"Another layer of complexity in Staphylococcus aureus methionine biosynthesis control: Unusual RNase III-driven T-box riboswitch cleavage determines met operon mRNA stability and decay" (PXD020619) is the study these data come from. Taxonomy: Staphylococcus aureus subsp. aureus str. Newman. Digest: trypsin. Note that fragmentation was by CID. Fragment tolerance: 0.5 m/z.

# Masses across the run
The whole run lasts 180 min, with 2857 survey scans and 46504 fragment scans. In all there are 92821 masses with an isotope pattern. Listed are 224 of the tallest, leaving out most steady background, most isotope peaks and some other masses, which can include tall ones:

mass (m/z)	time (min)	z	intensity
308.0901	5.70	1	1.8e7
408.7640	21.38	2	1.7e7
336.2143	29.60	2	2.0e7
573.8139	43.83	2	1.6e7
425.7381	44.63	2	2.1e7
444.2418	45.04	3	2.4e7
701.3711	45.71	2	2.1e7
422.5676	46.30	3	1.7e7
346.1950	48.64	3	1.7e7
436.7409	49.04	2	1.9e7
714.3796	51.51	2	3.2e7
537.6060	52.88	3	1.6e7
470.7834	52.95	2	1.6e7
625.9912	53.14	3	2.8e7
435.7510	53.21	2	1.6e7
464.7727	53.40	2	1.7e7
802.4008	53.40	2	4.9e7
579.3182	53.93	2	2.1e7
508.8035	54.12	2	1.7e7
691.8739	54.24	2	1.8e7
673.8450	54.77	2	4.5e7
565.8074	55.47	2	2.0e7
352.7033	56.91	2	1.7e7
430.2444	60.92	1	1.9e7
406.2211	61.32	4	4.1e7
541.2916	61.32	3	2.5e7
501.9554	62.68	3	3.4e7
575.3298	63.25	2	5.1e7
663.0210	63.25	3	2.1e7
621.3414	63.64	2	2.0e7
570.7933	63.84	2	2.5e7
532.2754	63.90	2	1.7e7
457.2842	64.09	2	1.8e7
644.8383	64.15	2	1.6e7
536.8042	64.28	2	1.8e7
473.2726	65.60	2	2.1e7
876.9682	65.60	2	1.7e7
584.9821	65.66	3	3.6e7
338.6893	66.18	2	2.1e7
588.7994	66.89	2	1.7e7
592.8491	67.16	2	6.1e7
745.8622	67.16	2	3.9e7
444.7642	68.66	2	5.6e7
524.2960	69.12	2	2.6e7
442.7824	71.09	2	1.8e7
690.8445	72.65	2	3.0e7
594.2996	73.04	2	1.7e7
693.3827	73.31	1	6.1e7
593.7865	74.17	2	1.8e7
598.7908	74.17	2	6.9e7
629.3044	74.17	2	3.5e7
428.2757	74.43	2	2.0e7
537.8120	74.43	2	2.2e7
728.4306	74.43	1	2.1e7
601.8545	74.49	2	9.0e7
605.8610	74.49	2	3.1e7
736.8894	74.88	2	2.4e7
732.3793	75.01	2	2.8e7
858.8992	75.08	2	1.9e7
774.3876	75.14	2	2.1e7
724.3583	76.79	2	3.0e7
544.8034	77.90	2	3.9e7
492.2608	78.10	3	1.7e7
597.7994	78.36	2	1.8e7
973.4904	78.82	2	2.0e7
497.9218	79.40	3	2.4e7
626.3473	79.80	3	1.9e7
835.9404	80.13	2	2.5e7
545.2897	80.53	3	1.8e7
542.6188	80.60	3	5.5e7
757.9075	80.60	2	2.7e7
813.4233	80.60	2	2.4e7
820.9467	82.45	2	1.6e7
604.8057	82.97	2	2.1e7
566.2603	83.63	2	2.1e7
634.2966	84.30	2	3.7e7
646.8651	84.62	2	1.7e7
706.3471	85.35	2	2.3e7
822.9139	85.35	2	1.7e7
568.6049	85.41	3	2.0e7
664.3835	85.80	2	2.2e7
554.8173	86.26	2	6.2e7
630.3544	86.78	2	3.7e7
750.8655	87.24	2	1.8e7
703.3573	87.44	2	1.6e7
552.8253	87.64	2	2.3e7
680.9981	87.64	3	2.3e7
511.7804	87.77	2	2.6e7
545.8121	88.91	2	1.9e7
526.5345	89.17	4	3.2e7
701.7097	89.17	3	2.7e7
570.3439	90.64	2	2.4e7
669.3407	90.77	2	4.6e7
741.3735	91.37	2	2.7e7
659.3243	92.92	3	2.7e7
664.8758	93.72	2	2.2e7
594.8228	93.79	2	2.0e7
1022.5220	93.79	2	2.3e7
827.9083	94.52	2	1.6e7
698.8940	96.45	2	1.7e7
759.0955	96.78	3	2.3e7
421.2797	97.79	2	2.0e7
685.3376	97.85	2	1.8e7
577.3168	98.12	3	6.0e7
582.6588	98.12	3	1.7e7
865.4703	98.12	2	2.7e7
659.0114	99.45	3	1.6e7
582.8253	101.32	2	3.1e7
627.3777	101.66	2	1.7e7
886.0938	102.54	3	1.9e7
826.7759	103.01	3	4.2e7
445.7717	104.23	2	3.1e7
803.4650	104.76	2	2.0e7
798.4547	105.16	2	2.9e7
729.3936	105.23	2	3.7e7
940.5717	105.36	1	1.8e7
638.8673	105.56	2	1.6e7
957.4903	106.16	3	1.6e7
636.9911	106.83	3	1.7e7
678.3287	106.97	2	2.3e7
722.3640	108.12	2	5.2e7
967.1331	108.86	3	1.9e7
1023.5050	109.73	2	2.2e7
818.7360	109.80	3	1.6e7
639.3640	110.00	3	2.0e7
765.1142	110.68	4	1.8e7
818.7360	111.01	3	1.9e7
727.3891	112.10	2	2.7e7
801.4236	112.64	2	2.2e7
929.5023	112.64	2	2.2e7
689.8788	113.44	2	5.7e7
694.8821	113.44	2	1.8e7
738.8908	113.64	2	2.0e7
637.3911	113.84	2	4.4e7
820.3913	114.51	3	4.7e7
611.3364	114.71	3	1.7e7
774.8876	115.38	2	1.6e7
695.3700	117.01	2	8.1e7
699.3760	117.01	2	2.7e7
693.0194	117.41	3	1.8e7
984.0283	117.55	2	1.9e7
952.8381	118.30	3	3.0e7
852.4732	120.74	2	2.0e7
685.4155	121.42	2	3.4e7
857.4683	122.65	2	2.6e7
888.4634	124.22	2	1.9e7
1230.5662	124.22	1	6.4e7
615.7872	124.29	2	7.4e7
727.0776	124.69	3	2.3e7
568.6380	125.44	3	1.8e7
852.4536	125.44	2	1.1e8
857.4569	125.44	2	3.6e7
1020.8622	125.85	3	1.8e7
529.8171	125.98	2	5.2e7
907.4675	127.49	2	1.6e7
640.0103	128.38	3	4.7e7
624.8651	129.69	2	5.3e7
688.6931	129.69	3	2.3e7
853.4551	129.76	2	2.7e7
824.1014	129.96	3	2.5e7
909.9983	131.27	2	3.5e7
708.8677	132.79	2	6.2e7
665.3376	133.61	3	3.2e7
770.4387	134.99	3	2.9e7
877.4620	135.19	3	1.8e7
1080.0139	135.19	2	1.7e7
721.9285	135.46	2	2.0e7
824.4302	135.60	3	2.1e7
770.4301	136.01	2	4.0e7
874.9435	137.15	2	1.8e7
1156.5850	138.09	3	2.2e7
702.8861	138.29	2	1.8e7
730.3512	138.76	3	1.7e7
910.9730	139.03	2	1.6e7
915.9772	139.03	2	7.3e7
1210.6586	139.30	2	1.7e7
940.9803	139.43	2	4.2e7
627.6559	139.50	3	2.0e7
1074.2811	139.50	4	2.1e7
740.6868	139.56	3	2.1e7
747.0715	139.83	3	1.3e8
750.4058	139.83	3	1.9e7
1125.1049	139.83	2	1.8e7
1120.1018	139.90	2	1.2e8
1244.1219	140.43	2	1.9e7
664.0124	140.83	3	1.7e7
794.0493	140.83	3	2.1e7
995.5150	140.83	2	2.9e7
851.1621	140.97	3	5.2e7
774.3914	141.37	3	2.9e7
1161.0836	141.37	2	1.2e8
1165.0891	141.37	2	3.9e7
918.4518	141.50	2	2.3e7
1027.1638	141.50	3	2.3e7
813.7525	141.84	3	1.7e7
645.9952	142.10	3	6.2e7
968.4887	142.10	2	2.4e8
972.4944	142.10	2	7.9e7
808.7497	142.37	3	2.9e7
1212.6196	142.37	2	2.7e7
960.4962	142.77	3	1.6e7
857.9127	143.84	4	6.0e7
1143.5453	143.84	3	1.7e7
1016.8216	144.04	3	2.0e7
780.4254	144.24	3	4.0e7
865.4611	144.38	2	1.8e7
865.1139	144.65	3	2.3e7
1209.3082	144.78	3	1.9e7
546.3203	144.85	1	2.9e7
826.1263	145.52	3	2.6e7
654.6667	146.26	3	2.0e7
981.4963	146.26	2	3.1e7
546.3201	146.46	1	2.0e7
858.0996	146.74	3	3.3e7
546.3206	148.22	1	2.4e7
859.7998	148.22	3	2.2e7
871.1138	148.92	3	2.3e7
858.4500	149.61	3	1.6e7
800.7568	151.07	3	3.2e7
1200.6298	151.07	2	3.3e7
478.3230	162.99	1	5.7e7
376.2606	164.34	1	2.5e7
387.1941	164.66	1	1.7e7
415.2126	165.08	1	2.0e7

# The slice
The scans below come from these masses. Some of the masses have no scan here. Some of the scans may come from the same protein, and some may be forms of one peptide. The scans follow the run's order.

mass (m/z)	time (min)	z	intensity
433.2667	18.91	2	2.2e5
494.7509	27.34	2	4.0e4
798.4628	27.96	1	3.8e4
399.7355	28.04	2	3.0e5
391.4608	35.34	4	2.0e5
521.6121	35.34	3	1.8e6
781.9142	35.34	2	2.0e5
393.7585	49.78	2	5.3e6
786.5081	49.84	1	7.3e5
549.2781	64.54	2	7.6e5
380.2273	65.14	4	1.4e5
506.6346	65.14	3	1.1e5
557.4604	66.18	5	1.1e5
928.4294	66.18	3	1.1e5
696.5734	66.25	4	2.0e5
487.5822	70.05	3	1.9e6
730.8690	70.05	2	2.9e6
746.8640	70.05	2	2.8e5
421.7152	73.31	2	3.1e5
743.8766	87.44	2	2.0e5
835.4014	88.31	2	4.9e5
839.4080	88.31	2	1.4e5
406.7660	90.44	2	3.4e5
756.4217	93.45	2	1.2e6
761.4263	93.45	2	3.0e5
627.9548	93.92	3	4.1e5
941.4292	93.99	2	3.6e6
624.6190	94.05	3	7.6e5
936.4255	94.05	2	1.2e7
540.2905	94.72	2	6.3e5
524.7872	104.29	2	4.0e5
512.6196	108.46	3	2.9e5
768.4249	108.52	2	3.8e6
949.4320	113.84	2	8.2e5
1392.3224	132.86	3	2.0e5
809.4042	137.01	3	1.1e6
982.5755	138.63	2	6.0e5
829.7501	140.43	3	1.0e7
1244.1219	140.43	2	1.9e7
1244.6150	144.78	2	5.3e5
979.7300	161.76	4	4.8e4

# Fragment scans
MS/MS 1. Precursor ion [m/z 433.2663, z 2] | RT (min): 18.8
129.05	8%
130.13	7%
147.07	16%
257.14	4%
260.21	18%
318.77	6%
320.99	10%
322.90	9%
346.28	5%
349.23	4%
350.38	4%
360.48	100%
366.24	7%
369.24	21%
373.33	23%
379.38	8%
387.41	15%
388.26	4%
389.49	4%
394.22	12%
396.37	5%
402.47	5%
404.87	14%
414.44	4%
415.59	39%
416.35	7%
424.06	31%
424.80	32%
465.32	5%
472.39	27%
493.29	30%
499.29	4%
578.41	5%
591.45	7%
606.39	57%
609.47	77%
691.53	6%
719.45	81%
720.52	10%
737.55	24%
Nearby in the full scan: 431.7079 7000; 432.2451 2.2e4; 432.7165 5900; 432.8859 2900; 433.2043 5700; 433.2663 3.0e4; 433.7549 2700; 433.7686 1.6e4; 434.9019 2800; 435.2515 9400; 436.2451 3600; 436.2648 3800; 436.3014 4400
Fragment assignments:
* 147.07 = y1
* 257.14 = b3
* 260.21 = y2
* 360.48 = b7^2
* 366.24 = a4
* 369.24 = y6^2
* 373.33 = y3
* 394.22 = b4
* 404.87 = y7^2
* 424.06 = parent-H2O^2
* 465.32 = a5
* 472.39 = y4
* 493.29 = b5
* 578.41 = a6
* 591.45 = y5-H2O
* 606.39 = b6
* 609.47 = y5
* 691.53 = a7
* 719.45 = b7
* 737.55 = y6
Putative peptide: GAQHVIIK
Reliability: 0.99
Source protein: pyridoxal kinase (thiD, A0A0H3K777)

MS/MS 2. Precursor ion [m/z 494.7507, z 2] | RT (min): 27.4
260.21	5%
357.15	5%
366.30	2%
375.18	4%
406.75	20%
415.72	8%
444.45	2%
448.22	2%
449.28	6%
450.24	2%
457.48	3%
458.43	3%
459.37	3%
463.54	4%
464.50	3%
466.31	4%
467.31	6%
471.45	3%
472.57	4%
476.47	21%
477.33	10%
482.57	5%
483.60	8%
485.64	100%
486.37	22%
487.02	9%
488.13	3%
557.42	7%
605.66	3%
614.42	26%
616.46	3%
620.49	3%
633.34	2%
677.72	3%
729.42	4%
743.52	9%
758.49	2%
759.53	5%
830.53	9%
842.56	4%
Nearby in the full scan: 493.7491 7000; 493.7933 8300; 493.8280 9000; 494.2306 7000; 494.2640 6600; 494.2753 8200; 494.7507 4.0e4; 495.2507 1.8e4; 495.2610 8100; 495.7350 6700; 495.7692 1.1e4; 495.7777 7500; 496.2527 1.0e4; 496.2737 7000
Fragment assignments:
* 260.21 = y2
* 357.15 = b4-H2O
* 375.18 = b4
* 406.75 = y8-H2O^2
* 415.72 = y8^2
* 444.45 = y9^2
* 485.64 = parent-H2O^2
* 486.37 = y4
* 557.42 = y5
* 614.42 = y6
* 729.42 = b8
* 743.52 = y7
* 830.53 = y8
* 842.56 = b9
Putative peptide: TGSEGAPEIK
Reliability: 0.99
Source protein: Glutamyl-aminopeptidase (NWMN_1638, A0A0H3KH34)

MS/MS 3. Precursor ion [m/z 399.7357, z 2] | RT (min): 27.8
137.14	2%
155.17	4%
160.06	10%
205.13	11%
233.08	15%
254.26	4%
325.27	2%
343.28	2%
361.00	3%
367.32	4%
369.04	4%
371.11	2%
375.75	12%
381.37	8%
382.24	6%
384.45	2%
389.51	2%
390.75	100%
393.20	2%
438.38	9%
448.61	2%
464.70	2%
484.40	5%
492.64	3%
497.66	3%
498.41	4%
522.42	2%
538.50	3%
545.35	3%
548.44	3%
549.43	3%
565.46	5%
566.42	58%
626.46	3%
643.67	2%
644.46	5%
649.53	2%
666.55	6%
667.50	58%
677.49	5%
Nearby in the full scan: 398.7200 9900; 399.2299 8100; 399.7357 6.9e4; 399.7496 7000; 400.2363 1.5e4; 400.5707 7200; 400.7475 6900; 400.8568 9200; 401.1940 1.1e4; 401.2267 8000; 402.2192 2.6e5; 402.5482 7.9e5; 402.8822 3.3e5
Fragment assignments:
* 137.14 = y1-H2O
* 155.17 = y1
* 205.13 = a2
* 233.08 = b2
* 254.26 = y2
* 343.28 = b3-H2O
* 367.32 = y3
* 390.75 = parent-H2O^2
* 438.38 = y4
* 545.35 = b5
* 548.44 = y5-H2O
* 549.43 = y5-NH3
* 566.42 = y5
* 626.46 = b6-H2O
* 644.46 = b6
* 667.50 = y6
Putative peptide: MTQALVK(+8.01)
Reliability: 0.99
Source protein: Elongation factor G (fusA, P68790)

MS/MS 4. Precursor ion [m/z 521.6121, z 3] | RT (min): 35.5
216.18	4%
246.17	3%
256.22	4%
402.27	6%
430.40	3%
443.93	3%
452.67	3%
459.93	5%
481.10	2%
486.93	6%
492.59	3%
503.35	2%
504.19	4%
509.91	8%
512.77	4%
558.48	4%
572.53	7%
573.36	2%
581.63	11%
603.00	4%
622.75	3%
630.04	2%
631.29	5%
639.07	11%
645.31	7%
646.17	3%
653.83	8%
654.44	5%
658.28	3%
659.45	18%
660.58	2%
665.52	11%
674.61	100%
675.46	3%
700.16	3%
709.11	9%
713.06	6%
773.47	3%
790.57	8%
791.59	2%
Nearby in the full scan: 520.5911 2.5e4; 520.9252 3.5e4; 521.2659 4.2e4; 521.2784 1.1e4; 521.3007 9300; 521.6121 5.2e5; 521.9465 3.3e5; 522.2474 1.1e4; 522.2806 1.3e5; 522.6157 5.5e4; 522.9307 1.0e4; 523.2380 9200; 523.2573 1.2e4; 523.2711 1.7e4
Fragment assignments:
* 216.18 = b2
* 246.17 = y2
* 402.27 = b4
* 430.40 = y4
* 459.93 = y8^2
* 503.35 = b9^2
* 581.63 = y10^2
* 603.00 = b11^2
* 639.07 = y11^2
* 645.31 = b6
* 646.17 = b6 iso1
* 659.45 = y6
* 660.58 = y6 iso1
* 665.52 = y12-H2O^2
* 674.61 = y12^2
* 709.11 = b13^2
* 773.47 = b7
* 790.57 = y7
* 791.59 = y7 iso1
Putative peptide: SKADQDKMTQALVK
Reliability: 0.99
Source protein: Elongation factor G (fusA, P68790)

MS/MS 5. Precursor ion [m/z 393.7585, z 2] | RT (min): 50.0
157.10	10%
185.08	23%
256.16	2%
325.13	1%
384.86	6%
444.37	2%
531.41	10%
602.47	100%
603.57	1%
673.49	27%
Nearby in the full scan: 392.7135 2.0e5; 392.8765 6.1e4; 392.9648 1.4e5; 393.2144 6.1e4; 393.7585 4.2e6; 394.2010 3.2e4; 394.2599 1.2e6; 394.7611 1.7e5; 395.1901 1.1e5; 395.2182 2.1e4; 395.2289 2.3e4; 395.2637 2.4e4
Fragment assignments:
* 157.10 = a2
* 185.08 = b2
* 256.16 = b3
* 384.86 = parent-H2O^2
* 444.37 = y4
* 531.41 = y5
* 602.47 = y6
* 603.57 = y6 iso1
* 673.49 = y7
Putative peptide: IAASLALK
Reliability: 0.99
Source protein: Elongation factor G (fusA, P68790)

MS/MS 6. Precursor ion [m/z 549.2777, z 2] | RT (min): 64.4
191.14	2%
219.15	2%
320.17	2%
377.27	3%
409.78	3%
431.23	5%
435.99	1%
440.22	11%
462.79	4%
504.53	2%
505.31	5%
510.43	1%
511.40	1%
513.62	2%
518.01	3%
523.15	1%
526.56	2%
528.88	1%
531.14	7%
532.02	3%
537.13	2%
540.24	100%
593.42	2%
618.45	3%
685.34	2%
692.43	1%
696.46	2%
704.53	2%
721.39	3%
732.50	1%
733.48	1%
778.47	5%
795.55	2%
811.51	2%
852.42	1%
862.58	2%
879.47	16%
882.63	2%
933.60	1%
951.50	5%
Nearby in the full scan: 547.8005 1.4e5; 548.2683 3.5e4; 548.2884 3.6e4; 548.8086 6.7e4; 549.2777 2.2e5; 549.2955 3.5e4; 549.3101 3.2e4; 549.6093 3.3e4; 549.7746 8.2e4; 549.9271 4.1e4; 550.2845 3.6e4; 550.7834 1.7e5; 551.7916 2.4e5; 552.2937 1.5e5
Fragment assignments:
* 191.14 = a2
* 219.15 = b2
* 377.27 = y3
* 431.23 = y7-H2O^2
* 440.22 = y7^2
* 505.31 = y4
* 540.24 = parent-H2O^2
* 593.42 = b5
* 618.45 = y5
* 721.39 = b6
* 778.47 = y6
* 852.42 = b7
* 862.58 = y7-NH3
* 879.47 = y7
* 951.50 = b8
Putative peptide: AFTC(+57.02)IQMVK
Reliability: 0.50
Next best: AFTC(+57.02)LQMVK (prob. 0.50)
Leucine and isoleucine cannot be told apart here.
Source protein: Diaminopimelate decarboxylase (lysA, A0A0H3KCP4)

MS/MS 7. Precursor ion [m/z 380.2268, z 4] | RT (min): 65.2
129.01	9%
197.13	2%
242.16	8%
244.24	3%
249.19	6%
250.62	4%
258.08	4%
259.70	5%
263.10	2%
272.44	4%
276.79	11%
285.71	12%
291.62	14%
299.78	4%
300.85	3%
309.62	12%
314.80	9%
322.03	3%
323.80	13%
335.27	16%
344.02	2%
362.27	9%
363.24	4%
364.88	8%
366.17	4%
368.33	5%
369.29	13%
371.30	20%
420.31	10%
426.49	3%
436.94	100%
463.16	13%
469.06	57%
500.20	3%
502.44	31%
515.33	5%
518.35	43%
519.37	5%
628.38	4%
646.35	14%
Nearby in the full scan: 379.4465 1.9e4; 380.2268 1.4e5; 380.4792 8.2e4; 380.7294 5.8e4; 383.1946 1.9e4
Fragment assignments:
* 242.16 = b2
* 259.70 = y4^2
* 291.62 = y7^3
* 314.80 = b6-H2O^2
* 323.80 = b6^2 or y5^2
* 335.27 = y8^3
* 369.29 = y9^3
* 371.30 = b7-H2O^2 or y6-H2O^2
* 436.94 = y7^2 or b8^2
* 469.06 = y12^3
* 502.44 = y8^2
* 515.33 = b5
* 518.35 = y4
* 519.37 = y4 iso1
* 646.35 = b6 or y5
Putative peptide: IKDGTMILKPVFR
Reliability: 0.99
Source protein: Glutamyl-aminopeptidase (NWMN_1638, A0A0H3KH34)

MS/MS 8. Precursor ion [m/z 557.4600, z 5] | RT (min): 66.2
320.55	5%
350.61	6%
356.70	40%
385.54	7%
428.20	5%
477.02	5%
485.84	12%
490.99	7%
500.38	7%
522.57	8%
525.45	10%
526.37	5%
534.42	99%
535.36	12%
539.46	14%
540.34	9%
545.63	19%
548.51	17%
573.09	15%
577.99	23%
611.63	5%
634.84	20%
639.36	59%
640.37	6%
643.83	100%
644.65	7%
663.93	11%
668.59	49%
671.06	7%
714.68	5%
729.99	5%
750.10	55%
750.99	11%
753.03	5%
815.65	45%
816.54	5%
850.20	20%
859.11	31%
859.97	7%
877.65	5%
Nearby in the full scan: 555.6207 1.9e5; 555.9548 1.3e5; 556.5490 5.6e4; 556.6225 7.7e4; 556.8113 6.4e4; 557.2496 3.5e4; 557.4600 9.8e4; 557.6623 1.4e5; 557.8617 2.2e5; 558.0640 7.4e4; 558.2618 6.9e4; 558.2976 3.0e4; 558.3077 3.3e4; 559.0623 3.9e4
Fragment assignments:
* 485.84 = y10^2
* 534.42 = y11^2
* 573.09 = b14^3
* 577.99 = y12^2
* 668.59 = b11^2
* 750.10 = b12^2
* 815.65 = b13^2
* 859.11 = b14^2
Putative peptide: LVEAHDIEHQYYMSPGGTDGGEIHK
Reliability: 0.90
Source protein: Glutamyl-aminopeptidase (NWMN_1638, A0A0H3KH34)

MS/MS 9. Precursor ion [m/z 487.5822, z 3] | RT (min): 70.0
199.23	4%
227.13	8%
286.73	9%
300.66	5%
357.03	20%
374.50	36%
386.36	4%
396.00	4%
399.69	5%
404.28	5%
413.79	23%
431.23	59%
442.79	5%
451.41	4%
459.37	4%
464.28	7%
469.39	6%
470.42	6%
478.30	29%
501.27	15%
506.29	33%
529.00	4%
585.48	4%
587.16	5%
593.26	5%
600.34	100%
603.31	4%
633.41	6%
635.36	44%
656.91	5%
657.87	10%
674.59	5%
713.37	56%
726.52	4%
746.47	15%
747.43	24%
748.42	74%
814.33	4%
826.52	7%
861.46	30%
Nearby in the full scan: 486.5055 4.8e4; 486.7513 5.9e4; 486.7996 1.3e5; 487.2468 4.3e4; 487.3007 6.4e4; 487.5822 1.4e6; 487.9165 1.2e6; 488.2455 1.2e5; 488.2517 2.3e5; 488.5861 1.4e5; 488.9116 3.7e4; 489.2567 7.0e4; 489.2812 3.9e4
Fragment assignments:
* 300.66 = b5^2
* 357.03 = b6^2
* 374.50 = y6^2
* 404.28 = b3
* 413.79 = b7^2
* 431.23 = y7^2
* 469.39 = b8-H2O^2
* 478.30 = b8^2
* 501.27 = b4
* 506.29 = y4
* 600.34 = b5
* 635.36 = y5
* 657.87 = b11^2 or y11-H2O^2
* 713.37 = b6
* 748.42 = y6
* 826.52 = b7
* 861.46 = y7
Putative peptide: KC(+57.02)DPVILEPMMK
Reliability: 0.99
Source protein: Elongation factor G (fusA, P68790)

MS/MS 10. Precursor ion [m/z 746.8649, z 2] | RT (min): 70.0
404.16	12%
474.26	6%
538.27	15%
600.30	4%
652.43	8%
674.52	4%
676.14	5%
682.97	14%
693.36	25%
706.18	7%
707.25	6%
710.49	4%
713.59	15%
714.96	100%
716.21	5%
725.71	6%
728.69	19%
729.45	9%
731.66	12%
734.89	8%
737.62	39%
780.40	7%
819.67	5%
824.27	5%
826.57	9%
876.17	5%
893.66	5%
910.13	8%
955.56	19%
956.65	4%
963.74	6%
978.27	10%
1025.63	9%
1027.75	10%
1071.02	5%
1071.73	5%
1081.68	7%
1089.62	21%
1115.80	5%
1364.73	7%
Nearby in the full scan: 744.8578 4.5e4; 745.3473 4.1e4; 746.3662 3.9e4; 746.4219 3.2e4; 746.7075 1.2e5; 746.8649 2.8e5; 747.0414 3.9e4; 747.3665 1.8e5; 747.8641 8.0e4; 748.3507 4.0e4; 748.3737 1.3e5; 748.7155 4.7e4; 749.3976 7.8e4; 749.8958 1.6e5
Against scan 9, the neutral mass is about 31.99 Da heavier. The peaks in common include scan 9's b3, b5, b6 and b7. Moved by the same mass: scan 9's y4 to 538.27, y6 to 780.40.
Fragment assignments:
* 404.16 = b3
* 538.27 = y4
* 600.30 = b5
* 682.97 = y11^2
* 713.59 = b6
* 737.62 = parent-H2O^2
* 780.40 = y6
* 826.57 = b7
* 955.56 = b8
* 956.65 = b8 iso1
* 1071.73 = y9-H2O
* 1089.62 = y9
* 1364.73 = y11
Putative peptide: KC(+57.02)DPVILEPM(+15.99)M(+15.99)K
Reliability: 0.99
Source protein: Elongation factor G (fusA, P68790)

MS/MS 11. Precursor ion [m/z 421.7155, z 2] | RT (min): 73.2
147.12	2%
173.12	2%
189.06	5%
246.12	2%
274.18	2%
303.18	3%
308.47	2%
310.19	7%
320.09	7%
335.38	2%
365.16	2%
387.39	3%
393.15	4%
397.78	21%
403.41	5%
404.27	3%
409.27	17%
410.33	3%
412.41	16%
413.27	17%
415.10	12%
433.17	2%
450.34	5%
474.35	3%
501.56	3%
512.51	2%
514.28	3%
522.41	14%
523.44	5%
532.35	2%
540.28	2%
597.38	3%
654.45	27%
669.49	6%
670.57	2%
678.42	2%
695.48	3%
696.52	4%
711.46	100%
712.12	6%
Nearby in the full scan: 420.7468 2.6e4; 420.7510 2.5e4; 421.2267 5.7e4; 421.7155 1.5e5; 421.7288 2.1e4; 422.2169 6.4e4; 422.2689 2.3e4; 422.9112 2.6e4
Fragment assignments:
* 147.12 = y1
* 189.06 = b2
* 303.18 = y3
* 393.15 = b4
* 450.34 = y4
* 522.41 = b5-H2O
* 523.44 = b5-H2O iso1
* 540.28 = b5
* 654.45 = y6
* 678.42 = b7-H2O
* 696.52 = b7
* 711.46 = y7
Putative peptide: MGGFFGVK
Reliability: 0.99
Source protein: Glutamyl-aminopeptidase (NWMN_1638, A0A0H3KH34)

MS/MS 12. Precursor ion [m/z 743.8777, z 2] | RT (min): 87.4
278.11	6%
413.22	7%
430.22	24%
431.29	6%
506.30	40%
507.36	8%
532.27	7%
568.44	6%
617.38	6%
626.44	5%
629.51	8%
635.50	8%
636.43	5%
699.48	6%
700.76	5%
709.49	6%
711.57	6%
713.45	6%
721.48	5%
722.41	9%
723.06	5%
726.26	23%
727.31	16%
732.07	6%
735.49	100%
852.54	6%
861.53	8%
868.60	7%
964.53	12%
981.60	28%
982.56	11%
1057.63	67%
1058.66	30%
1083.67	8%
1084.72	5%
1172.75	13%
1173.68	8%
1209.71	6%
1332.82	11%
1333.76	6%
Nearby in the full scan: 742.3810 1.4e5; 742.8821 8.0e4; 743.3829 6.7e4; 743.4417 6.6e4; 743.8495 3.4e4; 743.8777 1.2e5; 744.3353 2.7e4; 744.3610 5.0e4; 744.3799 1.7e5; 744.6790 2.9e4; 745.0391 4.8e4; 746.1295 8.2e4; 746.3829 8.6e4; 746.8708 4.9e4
Relative to scan 9, this peptide measures about 26.02 Da heavier. The peaks in common include that scan's y4, y5 and y7. Shifted by that mass: that scan's b3 to 430.22, b5 to 626.44, b7 to 852.54.
Fragment assignments:
* 278.11 = y2
* 413.22 = b3-NH3
* 430.22 = b3
* 506.30 = y4
* 507.36 = y4 iso1
* 617.38 = y5-H2O
* 626.44 = b5
* 635.50 = y5
* 721.48 = b6-H2O
* 722.41 = b6-NH3
* 852.54 = b7
* 861.53 = y7
* 964.53 = b8-NH3
* 981.60 = b8
* 982.56 = b8 iso1
* 1057.63 = y9
* 1058.66 = y9 iso1
* 1172.75 = y10
* 1173.68 = y10 iso1
* 1209.71 = b10
* 1332.82 = y11
* 1333.76 = y11 iso1
Putative peptide: (+26.02)-KC(+57.02)DPVILEPMMK
Reliability: 0.90
Source protein: Elongation factor G (fusA, P68790)

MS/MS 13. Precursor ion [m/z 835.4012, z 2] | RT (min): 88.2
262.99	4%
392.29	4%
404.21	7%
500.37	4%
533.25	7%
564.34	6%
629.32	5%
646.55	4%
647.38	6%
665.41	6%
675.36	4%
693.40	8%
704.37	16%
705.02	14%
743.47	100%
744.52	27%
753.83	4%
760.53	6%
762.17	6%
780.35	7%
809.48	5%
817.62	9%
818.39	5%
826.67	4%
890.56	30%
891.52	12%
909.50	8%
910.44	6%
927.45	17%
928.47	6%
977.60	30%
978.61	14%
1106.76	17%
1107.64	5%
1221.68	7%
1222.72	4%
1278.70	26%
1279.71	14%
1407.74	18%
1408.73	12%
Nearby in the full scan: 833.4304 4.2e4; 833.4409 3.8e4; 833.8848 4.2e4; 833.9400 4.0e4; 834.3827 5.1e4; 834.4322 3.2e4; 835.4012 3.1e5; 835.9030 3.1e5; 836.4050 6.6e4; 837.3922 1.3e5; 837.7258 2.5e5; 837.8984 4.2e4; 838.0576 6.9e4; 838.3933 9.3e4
Fragment assignments:
* 392.29 = b3
* 404.21 = y4
* 533.25 = y5
* 564.34 = b5
* 629.32 = y6-NH3
* 646.55 = y6
* 665.41 = a6
* 675.36 = b6-H2O
* 693.40 = b6
* 704.37 = y13^2
* 743.47 = y7
* 744.52 = y7 iso1
* 780.35 = b7
* 826.67 = parent-H2O^2
* 890.56 = y8
* 891.52 = y8 iso1
* 909.50 = b8-H2O
* 927.45 = b8
* 928.47 = b8 iso1
* 977.60 = y9
* 978.61 = y9 iso1
* 1106.76 = y10
* 1107.64 = y10 iso1
* 1221.68 = y11
* 1222.72 = y11 iso1
* 1278.70 = y12
* 1279.71 = y12 iso1
* 1407.74 = y13
* 1408.73 = y13 iso1
Putative peptide: YVEGDESFPIESGIK
Reliability: 0.99
Source protein: Diaminopimelate decarboxylase (lysA, A0A0H3KCP4)

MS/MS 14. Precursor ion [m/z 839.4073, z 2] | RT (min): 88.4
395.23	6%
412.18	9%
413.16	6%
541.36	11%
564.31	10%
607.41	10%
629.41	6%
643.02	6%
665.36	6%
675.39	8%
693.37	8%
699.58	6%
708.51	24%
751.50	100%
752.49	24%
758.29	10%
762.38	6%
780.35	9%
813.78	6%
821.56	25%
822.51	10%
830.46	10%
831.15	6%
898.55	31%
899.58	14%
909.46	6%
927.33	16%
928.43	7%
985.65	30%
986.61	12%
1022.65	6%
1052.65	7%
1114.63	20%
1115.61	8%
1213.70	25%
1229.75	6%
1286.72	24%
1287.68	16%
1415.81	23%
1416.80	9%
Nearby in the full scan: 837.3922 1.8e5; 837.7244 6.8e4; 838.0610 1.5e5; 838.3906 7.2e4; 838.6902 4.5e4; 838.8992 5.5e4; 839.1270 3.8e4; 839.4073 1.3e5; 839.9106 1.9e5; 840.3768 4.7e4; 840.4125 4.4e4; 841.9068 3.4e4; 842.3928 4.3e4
Against scan 13, this peptide measures about 8.01 Da heavier. Recurring here: scan 13's b5, b6, b7 and b8. Moved by the same mass: that scan's y4 to 412.18, y5 to 541.36, y7 to 751.50, y8 to 898.55, y9 to 985.65.
Fragment assignments:
* 395.23 = y4-NH3
* 412.18 = y4
* 541.36 = y5
* 564.31 = b5
* 665.36 = a6
* 675.39 = b6-H2O
* 693.37 = b6
* 699.58 = y13-H2O^2
* 708.51 = y13^2
* 751.50 = y7
* 752.49 = y7 iso1
* 762.38 = b7-H2O
* 780.35 = b7
* 830.46 = parent-H2O^2
* 898.55 = y8
* 899.58 = y8 iso1
* 909.46 = b8-H2O
* 927.33 = b8
* 928.43 = b8 iso1
* 985.65 = y9
* 986.61 = y9 iso1
* 1114.63 = y10
* 1115.61 = y10 iso1
* 1229.75 = y11
* 1286.72 = y12
* 1287.68 = y12 iso1
* 1415.81 = y13
* 1416.80 = y13 iso1
Putative peptide: YVEGDESFPIESGIK(+8.01)
Reliability: 0.99
Source protein: Diaminopimelate decarboxylase (lysA, A0A0H3KCP4)

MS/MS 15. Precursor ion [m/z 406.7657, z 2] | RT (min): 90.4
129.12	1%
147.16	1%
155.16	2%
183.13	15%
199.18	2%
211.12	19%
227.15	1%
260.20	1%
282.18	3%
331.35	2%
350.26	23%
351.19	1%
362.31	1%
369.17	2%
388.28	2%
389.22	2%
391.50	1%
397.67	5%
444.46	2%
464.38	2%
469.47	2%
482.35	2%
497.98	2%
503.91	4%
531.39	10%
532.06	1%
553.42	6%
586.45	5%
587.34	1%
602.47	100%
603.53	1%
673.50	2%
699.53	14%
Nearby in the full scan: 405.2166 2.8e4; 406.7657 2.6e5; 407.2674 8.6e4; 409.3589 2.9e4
Against scan 5, this peptide measures about 26.01 Da heavier. Recurring here: scan 5's y4, y5 and y6. Shifted by that mass: scan 5's b2 to 211.12, b3 to 282.18.
Fragment assignments:
* 147.16 = y1
* 183.13 = a2
* 211.12 = b2
* 260.20 = y2
* 282.18 = b3
* 369.17 = b4
* 444.46 = y4
* 464.38 = b5-H2O
* 482.35 = b5
* 531.39 = y5
* 553.42 = b6
* 602.47 = y6
* 603.53 = y6 iso1
Putative peptide: (+26.02)-IAASLALK
Reliability: 0.70
Next best: anything else (prob. 0.30)
Source protein: Elongation factor G (fusA, P68790), if the peptide is right

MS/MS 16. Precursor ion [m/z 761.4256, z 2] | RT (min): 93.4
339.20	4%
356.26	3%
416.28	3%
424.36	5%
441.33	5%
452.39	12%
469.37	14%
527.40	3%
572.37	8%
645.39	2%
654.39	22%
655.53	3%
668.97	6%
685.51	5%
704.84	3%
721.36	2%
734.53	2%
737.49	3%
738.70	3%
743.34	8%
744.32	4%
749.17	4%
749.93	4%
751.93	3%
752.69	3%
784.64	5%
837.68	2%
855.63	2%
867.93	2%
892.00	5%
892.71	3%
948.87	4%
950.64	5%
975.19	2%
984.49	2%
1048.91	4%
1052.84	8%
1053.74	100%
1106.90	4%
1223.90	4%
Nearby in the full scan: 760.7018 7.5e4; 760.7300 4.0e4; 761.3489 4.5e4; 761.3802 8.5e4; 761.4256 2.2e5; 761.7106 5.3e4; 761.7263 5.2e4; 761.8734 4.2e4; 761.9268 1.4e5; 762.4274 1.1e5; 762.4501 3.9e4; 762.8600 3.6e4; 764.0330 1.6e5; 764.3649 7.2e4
Fragment assignments:
* 339.20 = b4-NH3
* 356.26 = b4
* 416.28 = y3
* 441.33 = a5
* 452.39 = b5-NH3
* 469.37 = b5
* 527.40 = y10^2
* 572.37 = y5
* 668.97 = y13^2
* 685.51 = y6
* 784.64 = y7
* 837.68 = b9
* 855.63 = y8
* 950.64 = b10
* 1053.74 = y10
* 1106.90 = b12
* 1223.90 = y12
Putative peptide: ANIGIPTAVIGVC(+57.02)AR(+10.01)
Reliability: 0.99
Source protein: Glutamyl-aminopeptidase (NWMN_1638, A0A0H3KH34)

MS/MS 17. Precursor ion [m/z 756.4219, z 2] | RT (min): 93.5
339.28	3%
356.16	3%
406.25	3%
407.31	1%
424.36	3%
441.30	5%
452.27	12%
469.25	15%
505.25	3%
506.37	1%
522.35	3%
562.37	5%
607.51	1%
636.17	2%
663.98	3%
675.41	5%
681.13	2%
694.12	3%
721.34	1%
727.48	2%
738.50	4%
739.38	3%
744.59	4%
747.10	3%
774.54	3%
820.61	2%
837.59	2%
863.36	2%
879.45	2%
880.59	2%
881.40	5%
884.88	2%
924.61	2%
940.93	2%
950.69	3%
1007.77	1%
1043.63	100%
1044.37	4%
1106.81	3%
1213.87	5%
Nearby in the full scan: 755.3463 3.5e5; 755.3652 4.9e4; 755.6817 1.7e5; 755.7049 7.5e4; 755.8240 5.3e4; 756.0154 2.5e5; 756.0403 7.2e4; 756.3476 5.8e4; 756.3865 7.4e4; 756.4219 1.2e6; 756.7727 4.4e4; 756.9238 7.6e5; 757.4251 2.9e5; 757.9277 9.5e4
Relative to scan 16, the neutral mass is about 10.01 Da lighter. Recurring here: that scan's b4, b5, b9, b10 and b12. Moved by the same mass: scan 16's y3 to 406.25, y5 to 562.37, y6 to 675.41, y7 to 774.54, y10 to 1043.63.
Fragment assignments:
* 339.28 = b4-NH3
* 356.16 = b4
* 406.25 = y3
* 441.30 = a5
* 452.27 = b5-NH3
* 469.25 = b5
* 505.25 = y4
* 506.37 = y4 iso1
* 522.35 = y10^2
* 562.37 = y5
* 663.98 = y13^2
* 675.41 = y6
* 738.50 = b8
* 739.38 = b8 iso1
* 774.54 = y7
* 837.59 = b9
* 950.69 = b10
* 1043.63 = y10
* 1106.81 = b12
* 1213.87 = y12
Putative peptide: ANIGIPTAVIGVC(+57.02)AR
Reliability: 0.99
Source protein: Glutamyl-aminopeptidase (NWMN_1638, A0A0H3KH34)

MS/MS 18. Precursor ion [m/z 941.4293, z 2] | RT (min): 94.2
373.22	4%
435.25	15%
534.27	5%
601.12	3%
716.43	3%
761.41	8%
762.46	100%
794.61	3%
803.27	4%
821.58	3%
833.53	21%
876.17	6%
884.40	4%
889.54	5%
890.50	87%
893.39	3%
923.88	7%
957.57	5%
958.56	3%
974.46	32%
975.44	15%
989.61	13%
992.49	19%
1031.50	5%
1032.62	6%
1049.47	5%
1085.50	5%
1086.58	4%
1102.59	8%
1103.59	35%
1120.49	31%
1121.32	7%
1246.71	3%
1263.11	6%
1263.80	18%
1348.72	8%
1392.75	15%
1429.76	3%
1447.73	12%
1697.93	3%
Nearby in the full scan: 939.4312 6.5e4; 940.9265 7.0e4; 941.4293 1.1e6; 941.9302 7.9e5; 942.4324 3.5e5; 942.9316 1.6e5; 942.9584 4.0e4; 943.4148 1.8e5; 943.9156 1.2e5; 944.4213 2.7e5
Fragment assignments:
* 373.22 = b3-H2O
* 435.25 = y3
* 534.27 = y4
* 761.41 = b6-H2O
* 762.46 = y6
* 794.61 = y14-H2O^2
* 833.53 = y7
* 890.50 = y8
* 893.39 = b7
* 974.46 = b8-H2O
* 989.61 = y9
* 992.49 = b8
* 1031.50 = b9-H2O
* 1032.62 = b9-NH3
* 1049.47 = b9
* 1085.50 = y10-H2O
* 1102.59 = b10-H2O
* 1103.59 = y10
* 1120.49 = b10
* 1121.32 = b10 iso1
* 1246.71 = y11-NH3
* 1263.80 = y11
* 1348.72 = b12
* 1392.75 = y12
* 1429.76 = b13-H2O
* 1447.73 = b13
* 1697.93 = b15
Putative peptide: EFNVEC(+57.02)NVGAPMVSYR(+10.01)
Reliability: 0.99
Source protein: Elongation factor G (fusA, P68790)

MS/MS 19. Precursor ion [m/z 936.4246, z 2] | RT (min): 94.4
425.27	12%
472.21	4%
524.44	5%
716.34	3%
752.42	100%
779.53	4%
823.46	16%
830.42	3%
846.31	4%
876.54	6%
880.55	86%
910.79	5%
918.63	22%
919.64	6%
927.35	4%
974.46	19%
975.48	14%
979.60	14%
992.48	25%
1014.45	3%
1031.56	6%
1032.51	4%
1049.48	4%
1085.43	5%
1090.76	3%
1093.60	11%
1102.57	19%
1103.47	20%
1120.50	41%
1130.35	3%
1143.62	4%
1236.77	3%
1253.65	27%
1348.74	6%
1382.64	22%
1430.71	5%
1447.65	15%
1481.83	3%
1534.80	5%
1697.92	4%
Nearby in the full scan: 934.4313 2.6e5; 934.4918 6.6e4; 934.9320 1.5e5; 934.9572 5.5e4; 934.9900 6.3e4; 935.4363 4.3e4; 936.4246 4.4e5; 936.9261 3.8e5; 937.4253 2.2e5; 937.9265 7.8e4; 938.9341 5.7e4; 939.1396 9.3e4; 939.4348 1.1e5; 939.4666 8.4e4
Compared with scan 18, this peptide measures about 10.01 Da lighter. The peaks in common include that scan's b8, b9, b10, b12, b13 and b15. Moved by the same mass: scan 18's y3 to 425.27, y4 to 524.44, y6 to 752.42, y7 to 823.46, y8 to 880.55.
Fragment assignments:
* 425.27 = y3
* 472.21 = b4-H2O
* 524.44 = y4
* 752.42 = y6
* 779.53 = b6
* 823.46 = y7
* 876.54 = b7-NH3
* 880.55 = y8
* 974.46 = b8-H2O
* 979.60 = y9
* 992.48 = b8
* 1031.56 = b9-H2O
* 1049.48 = b9
* 1093.60 = y10
* 1102.57 = b10-H2O
* 1103.47 = b10-NH3
* 1120.50 = b10
* 1253.65 = y11
* 1348.74 = b12
* 1382.64 = y12
* 1430.71 = b13-NH3
* 1447.65 = b13
* 1481.83 = y13
* 1534.80 = b14
* 1697.92 = b15
Putative peptide: EFNVEC(+57.02)NVGAPMVSYR
Reliability: 0.99
Source protein: Elongation factor G (fusA, P68790)

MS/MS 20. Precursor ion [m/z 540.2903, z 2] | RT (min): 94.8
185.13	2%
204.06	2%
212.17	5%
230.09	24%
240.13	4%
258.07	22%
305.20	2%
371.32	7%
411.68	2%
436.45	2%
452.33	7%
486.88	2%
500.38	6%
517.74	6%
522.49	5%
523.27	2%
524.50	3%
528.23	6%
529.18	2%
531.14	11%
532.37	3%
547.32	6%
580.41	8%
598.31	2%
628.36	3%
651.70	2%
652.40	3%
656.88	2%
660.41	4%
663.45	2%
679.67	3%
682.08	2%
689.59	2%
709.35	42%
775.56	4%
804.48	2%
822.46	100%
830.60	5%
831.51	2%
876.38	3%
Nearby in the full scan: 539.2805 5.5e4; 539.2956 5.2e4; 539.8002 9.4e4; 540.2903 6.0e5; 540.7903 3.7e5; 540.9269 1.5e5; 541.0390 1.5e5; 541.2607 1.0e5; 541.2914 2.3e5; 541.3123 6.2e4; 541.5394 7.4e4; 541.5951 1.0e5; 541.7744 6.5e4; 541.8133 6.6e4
Fragment assignments:
* 204.06 = y2
* 230.09 = a2
* 240.13 = b2-H2O
* 258.07 = b2
* 305.20 = y3
* 371.32 = b3
* 452.33 = y4
* 500.38 = b4
* 531.14 = parent-H2O^2
* 580.41 = y5
* 628.36 = b5
* 709.35 = y6
* 775.56 = b6
* 804.48 = y7-H2O
* 822.46 = y7
* 876.38 = b7
Putative peptide: (+57.02)-SLIEQFTGK
Reliability: 0.60
Next best: anything else (prob. 0.40)
Source protein: Phenol-soluble modulin alpha 1 peptide (psmA1, P0C7Y5), if the peptide is right

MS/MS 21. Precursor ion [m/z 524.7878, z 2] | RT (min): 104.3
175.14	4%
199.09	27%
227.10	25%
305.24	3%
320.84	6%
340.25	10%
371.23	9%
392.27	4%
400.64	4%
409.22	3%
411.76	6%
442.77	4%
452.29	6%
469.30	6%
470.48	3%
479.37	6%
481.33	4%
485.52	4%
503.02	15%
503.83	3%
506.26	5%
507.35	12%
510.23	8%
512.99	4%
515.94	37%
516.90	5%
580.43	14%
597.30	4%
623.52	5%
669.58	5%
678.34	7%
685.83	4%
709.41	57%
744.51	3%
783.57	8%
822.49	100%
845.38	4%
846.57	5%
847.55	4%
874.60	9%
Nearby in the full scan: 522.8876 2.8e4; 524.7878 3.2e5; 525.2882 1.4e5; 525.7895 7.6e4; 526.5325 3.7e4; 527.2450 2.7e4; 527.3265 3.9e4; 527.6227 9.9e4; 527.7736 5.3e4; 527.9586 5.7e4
Fragment assignments:
* 199.09 = a2
* 227.10 = b2
* 305.24 = y3
* 340.25 = b3
* 411.76 = y7^2
* 452.29 = y4
* 469.30 = b4
* 515.94 = parent-H2O^2
* 580.43 = y5
* 597.30 = b5
* 709.41 = y6
* 744.51 = b6
* 822.49 = y7
* 845.38 = b7
Putative peptide: (+26.02)-SLIEQFTGK
Reliability: 0.45
Next best: anything else (prob. 0.55)
Source protein: Phenol-soluble modulin alpha 1 peptide (psmA1, P0C7Y5), if the peptide is right

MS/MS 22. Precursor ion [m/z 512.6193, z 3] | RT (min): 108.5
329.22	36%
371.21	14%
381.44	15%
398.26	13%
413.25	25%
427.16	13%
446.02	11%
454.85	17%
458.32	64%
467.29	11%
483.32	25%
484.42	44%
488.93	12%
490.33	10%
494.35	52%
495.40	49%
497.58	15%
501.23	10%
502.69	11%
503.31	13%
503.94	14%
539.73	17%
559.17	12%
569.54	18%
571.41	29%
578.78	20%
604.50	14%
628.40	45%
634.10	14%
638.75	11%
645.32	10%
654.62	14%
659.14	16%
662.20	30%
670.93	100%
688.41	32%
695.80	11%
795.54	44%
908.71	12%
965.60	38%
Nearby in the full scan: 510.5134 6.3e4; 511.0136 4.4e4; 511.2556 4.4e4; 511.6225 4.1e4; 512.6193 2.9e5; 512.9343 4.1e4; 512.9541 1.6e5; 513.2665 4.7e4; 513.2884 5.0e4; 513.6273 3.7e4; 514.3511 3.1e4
Fragment assignments:
* 329.22 = y3
* 371.21 = y7^2
* 398.26 = b8^2
* 446.02 = b9-H2O^2
* 454.85 = b9^2
* 458.32 = y4
* 483.32 = b10^2
* 484.42 = y9^2
* 569.54 = b6
* 571.41 = y5
* 604.50 = b12^2
* 628.40 = y6
* 634.10 = y12^2
* 795.54 = b8
* 908.71 = b9
* 965.60 = b10
Putative peptide: VLGIDAPEIGIEPGR
Reliability: 0.99
Source protein: Diaminopimelate decarboxylase (lysA, A0A0H3KCP4)

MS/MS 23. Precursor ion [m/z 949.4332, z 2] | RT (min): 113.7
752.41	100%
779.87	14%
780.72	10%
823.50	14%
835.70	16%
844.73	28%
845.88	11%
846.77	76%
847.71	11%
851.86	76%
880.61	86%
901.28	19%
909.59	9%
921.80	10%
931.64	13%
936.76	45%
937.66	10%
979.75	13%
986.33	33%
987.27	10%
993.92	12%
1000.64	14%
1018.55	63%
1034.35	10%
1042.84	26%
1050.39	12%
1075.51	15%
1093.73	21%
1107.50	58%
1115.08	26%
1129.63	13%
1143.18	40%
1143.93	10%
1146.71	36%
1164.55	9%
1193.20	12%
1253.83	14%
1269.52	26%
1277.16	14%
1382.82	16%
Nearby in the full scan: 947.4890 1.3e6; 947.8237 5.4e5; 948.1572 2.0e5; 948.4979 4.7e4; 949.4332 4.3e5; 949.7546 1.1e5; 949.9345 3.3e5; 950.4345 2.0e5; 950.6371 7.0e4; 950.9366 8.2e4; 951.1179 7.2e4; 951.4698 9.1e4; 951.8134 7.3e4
Fragment assignments:
* 752.41 = y6
* 823.50 = y7
* 880.61 = y8
* 979.75 = y9
* 1000.64 = b8-H2O
* 1018.55 = b8
* 1075.51 = b9
* 1093.73 = y10
* 1129.63 = b10-NH3
* 1146.71 = b10
* 1253.83 = y11
* 1382.82 = y12
Putative peptide: (+26.02)-EFNVEC(+57.02)NVGAPMVSYR
Reliability: 0.35
Next best: anything else (prob. 0.65)
Source protein: Elongation factor G (fusA, P68790), if the peptide is right

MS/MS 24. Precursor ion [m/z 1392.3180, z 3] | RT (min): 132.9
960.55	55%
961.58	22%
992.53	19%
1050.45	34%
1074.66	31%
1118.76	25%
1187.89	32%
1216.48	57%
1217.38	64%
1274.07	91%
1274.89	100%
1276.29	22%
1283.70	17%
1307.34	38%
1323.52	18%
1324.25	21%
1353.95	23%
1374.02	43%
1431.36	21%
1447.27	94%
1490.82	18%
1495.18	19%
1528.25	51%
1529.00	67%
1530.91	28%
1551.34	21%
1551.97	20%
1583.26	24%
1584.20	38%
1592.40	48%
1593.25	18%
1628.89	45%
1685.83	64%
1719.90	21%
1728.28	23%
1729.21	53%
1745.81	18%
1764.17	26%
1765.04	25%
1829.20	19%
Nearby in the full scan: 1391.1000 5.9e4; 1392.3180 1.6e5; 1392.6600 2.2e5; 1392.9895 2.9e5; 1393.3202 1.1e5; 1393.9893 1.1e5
Fragment assignments: no assignments
Putative peptide: no reliable match

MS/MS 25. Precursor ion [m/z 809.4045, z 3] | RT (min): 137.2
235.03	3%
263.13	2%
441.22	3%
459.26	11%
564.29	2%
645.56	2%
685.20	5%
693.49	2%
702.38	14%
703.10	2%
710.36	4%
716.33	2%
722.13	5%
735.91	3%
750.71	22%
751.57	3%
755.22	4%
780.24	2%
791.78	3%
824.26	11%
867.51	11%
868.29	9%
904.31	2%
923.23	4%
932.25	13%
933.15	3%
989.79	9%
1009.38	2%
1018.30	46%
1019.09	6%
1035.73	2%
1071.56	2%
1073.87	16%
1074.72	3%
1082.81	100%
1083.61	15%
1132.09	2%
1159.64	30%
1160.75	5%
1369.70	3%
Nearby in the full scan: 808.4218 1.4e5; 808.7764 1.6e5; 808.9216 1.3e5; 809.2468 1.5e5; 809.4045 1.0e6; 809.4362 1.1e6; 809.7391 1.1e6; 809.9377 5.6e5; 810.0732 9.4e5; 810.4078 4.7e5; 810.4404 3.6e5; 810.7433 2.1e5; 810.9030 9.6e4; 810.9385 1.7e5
Relative to scan 13, this peptide measures about 756.40 Da heavier. Shared peaks include scan 13's b5 and b7. Shifted by that mass, divided by the ion's charge: that scan's y13^2 to 1082.81 (y20^2 here).
Fragment assignments:
* 235.03 = a2
* 263.13 = b2
* 564.29 = b5
* 645.56 = y12^2
* 702.38 = y13^2
* 722.13 = y20^3
* 750.71 = y14^2
* 755.22 = y21^3
* 780.24 = b7
* 824.26 = y15^2
* 867.51 = y16^2
* 932.25 = y17^2
* 989.79 = y18^2
* 1018.30 = y19^2
* 1073.87 = y10 or y20-H2O^2
* 1082.81 = y20^2
Putative peptide: YVEGDESFPIESGIKDITDAIK
Reliability: 0.99
Source protein: Diaminopimelate decarboxylase (lysA, A0A0H3KCP4)

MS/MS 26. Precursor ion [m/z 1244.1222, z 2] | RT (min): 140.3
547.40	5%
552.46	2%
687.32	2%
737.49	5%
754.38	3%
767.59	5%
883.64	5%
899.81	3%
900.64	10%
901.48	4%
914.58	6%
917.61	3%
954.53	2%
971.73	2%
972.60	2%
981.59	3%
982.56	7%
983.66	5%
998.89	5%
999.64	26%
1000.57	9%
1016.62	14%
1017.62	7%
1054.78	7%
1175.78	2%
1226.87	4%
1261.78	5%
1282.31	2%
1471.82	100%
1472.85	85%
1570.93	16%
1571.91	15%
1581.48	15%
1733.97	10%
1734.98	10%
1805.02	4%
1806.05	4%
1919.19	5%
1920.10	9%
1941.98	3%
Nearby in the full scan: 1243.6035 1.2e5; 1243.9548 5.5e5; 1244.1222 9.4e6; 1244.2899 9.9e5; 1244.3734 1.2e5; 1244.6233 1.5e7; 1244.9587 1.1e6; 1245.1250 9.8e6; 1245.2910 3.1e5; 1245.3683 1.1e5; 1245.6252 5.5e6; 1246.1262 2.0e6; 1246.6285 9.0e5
Fragment assignments:
* 547.40 = y5
* 552.46 = b6-NH3
* 737.49 = b8-NH3
* 754.38 = b8
* 767.59 = y7
* 900.64 = b9-NH3
* 901.48 = b9-NH3 iso1
* 914.58 = y8
* 917.61 = b9
* 999.64 = b10-NH3
* 1000.57 = b10-NH3 iso1
* 1016.62 = b10
* 1017.62 = b10 iso1
* 1226.87 = b12
* 1261.78 = y11
* 1471.82 = y13
* 1472.85 = y13 iso1
* 1570.93 = y14
* 1571.91 = y14 iso1
* 1733.97 = y15
* 1734.98 = y15 iso1
* 1805.02 = y16
* 1806.05 = y16 iso1
* 1919.19 = y17
Putative peptide: GNAQVVNAYVPLSEMFGYATSLR
Reliability: 0.90
Source protein: Elongation factor G (fusA, P68790)

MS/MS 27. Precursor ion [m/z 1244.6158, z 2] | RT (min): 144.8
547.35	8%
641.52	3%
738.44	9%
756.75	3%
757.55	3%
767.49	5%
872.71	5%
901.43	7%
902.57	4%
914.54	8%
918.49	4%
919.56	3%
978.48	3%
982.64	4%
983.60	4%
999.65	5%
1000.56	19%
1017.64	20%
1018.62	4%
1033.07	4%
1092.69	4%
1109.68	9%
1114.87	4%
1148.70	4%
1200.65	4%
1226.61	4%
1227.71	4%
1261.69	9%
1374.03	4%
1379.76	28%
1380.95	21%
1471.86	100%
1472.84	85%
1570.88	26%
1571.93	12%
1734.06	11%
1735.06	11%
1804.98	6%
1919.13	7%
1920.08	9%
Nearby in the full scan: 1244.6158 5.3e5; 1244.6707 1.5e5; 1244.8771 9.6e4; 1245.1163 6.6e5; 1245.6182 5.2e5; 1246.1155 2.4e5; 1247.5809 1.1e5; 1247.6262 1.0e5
Fragment assignments:
* 547.35 = y5
* 738.44 = b8-NH3
* 767.49 = y7
* 901.43 = b9-NH3
* 902.57 = b9-NH3 iso1
* 914.54 = y8
* 918.49 = b9
* 999.65 = b10-H2O
* 1000.56 = b10-NH3
* 1017.64 = b10
* 1018.62 = b10 iso1
* 1227.71 = b12
* 1261.69 = y11
* 1471.86 = y13
* 1472.84 = y13 iso1
* 1570.88 = y14
* 1571.93 = y14 iso1
* 1734.06 = y15
* 1735.06 = y15 iso1
* 1804.98 = y16
* 1919.13 = y17
* 1920.08 = y17 iso1
Putative peptide: GN(+0.98)AQVVNAYVPLSEMFGYATSLR
Reliability: 0.45
Next best: GNAQVVN(+0.98)AYVPLSEMFGYATSLR (prob. 0.25); GNAQ(+0.98)VVNAYVPLSEMFGYATSLR (prob. 0.15); anything else (prob. 0.15)
Too few site-determining ions to place the modification firmly.
Source protein: Elongation factor G (fusA, P68790)

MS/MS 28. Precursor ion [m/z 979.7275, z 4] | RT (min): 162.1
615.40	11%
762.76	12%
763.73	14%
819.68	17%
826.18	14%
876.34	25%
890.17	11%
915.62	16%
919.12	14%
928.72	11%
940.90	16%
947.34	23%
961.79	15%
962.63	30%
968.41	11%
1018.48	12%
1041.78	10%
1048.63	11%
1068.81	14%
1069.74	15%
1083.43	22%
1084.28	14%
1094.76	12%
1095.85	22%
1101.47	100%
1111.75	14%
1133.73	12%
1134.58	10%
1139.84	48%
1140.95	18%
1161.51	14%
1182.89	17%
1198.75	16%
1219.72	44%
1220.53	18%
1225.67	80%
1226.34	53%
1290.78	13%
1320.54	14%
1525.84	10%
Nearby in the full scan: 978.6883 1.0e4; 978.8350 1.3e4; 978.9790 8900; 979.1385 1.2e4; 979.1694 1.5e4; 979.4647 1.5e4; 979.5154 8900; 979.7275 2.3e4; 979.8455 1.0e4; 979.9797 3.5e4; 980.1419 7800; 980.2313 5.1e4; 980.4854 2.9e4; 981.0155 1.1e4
Fragment assignments:
* 615.40 = y5
* 819.68 = y15^2
* 826.18 = b14^2
* 940.90 = b16^2
* 962.63 = y8-H2O
* 1018.48 = y19^2
* 1068.81 = y20^2 or y29^3
* 1083.43 = b19^2
* 1139.84 = b20^2
* 1225.67 = y33^3
Putative peptide: LQEEDPTFHAHTDEETGQVIIGGMGELHLDILVDR as its M+1 isotope
Reliability: 0.55
Next best: anything else (prob. 0.45)
Source protein: Elongation factor G (fusA, P68790), if the peptide is right

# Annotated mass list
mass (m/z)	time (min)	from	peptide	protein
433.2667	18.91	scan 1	GAQHVIIK	thiD
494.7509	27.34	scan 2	TGSEGAPEIK	Glutamyl-aminopeptidase (A0A0H3KH34)
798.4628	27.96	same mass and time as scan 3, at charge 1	MTQALVK(+8.01)	fusA
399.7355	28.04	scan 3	MTQALVK(+8.01)	fusA
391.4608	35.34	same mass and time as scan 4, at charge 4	SKADQDKMTQALVK	fusA
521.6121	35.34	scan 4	SKADQDKMTQALVK	fusA
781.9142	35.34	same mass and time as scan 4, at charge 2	SKADQDKMTQALVK	fusA
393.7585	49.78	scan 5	IAASLALK	fusA
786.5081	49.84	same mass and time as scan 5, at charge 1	IAASLALK	fusA
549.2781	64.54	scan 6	AFTC(+57.02)IQMVK (I or L uncertain)	lysA
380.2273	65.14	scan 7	IKDGTMILKPVFR	Glutamyl-aminopeptidase (A0A0H3KH34)
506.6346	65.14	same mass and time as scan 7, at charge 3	IKDGTMILKPVFR	Glutamyl-aminopeptidase (A0A0H3KH34)
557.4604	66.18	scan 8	LVEAHDIEHQYYMSPGGTDGGEIHK	Glutamyl-aminopeptidase (A0A0H3KH34)
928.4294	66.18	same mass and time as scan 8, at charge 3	LVEAHDIEHQYYMSPGGTDGGEIHK	Glutamyl-aminopeptidase (A0A0H3KH34)
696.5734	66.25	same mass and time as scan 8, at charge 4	LVEAHDIEHQYYMSPGGTDGGEIHK	Glutamyl-aminopeptidase (A0A0H3KH34)
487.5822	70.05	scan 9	KC(+57.02)DPVILEPMMK	fusA
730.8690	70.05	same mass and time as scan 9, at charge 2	KC(+57.02)DPVILEPMMK	fusA
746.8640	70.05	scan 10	KC(+57.02)DPVILEPM(+15.99)M(+15.99)K	fusA
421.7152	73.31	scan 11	MGGFFGVK	Glutamyl-aminopeptidase (A0A0H3KH34)
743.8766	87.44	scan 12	(+26.02)-KC(+57.02)DPVILEPMMK	fusA
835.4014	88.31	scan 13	YVEGDESFPIESGIK	lysA
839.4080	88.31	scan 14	YVEGDESFPIESGIK(+8.01)	lysA
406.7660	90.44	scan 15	(+26.02)-IAASLALK (uncertain)	fusA, if the peptide is right
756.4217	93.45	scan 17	ANIGIPTAVIGVC(+57.02)AR	Glutamyl-aminopeptidase (A0A0H3KH34)
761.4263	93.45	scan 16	ANIGIPTAVIGVC(+57.02)AR(+10.01)	Glutamyl-aminopeptidase (A0A0H3KH34)
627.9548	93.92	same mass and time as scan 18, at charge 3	EFNVEC(+57.02)NVGAPMVSYR(+10.01)	fusA
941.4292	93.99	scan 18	EFNVEC(+57.02)NVGAPMVSYR(+10.01)	fusA
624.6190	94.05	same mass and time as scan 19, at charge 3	EFNVEC(+57.02)NVGAPMVSYR	fusA
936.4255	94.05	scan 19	EFNVEC(+57.02)NVGAPMVSYR	fusA
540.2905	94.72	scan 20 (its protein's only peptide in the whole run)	(+57.02)-SLIEQFTGK (uncertain)	psmA1, if the peptide is right (rests on one peptide)
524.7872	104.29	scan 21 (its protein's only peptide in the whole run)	(+26.02)-SLIEQFTGK (only a guess)	psmA1, if the peptide is right (rests on one peptide)
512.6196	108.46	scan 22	VLGIDAPEIGIEPGR	lysA
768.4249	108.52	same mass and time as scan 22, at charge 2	VLGIDAPEIGIEPGR	lysA
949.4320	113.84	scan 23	(+26.02)-EFNVEC(+57.02)NVGAPMVSYR (only a guess)	fusA, if the peptide is right
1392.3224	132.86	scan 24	unassigned	-
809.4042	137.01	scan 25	YVEGDESFPIESGIKDITDAIK	lysA
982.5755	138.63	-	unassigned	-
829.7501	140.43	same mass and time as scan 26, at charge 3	GNAQVVNAYVPLSEMFGYATSLR	fusA
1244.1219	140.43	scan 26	GNAQVVNAYVPLSEMFGYATSLR	fusA
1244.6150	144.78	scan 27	GN(+0.98)AQVVNAYVPLSEMFGYATSLR (site uncertain)	fusA
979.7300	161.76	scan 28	LQEEDPTFHAHTDEETGQVIIGGMGELHLDILVDR as its M+1 isotope (uncertain)	fusA, if the peptide is right

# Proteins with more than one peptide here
- Scans 2, 7, 8, 11, 16 and 17: 5 peptides of Glutamyl-aminopeptidase (NWMN_1638, A0A0H3KH34). These scans cover residues 48-55, 128-137, 262-274 and 280-319 of its 358 residues.
- Scans 3, 4, 5, 9, 10, 12, 18, 19, 26 and 27: 6 peptides of Elongation factor G (fusA, P68790). These scans cover residues 416-429, 468-483, 583-590, 595-606 and 637-659 of its 693 residues. Scans 15, 23 and 28 may belong here too.
- Scans 6, 13, 14, 22 and 25: 4 peptides of Diaminopimelate decarboxylase (lysA, A0A0H3KCP4). These scans cover residues 63-71, 242-263 and 268-282 of its 421 residues.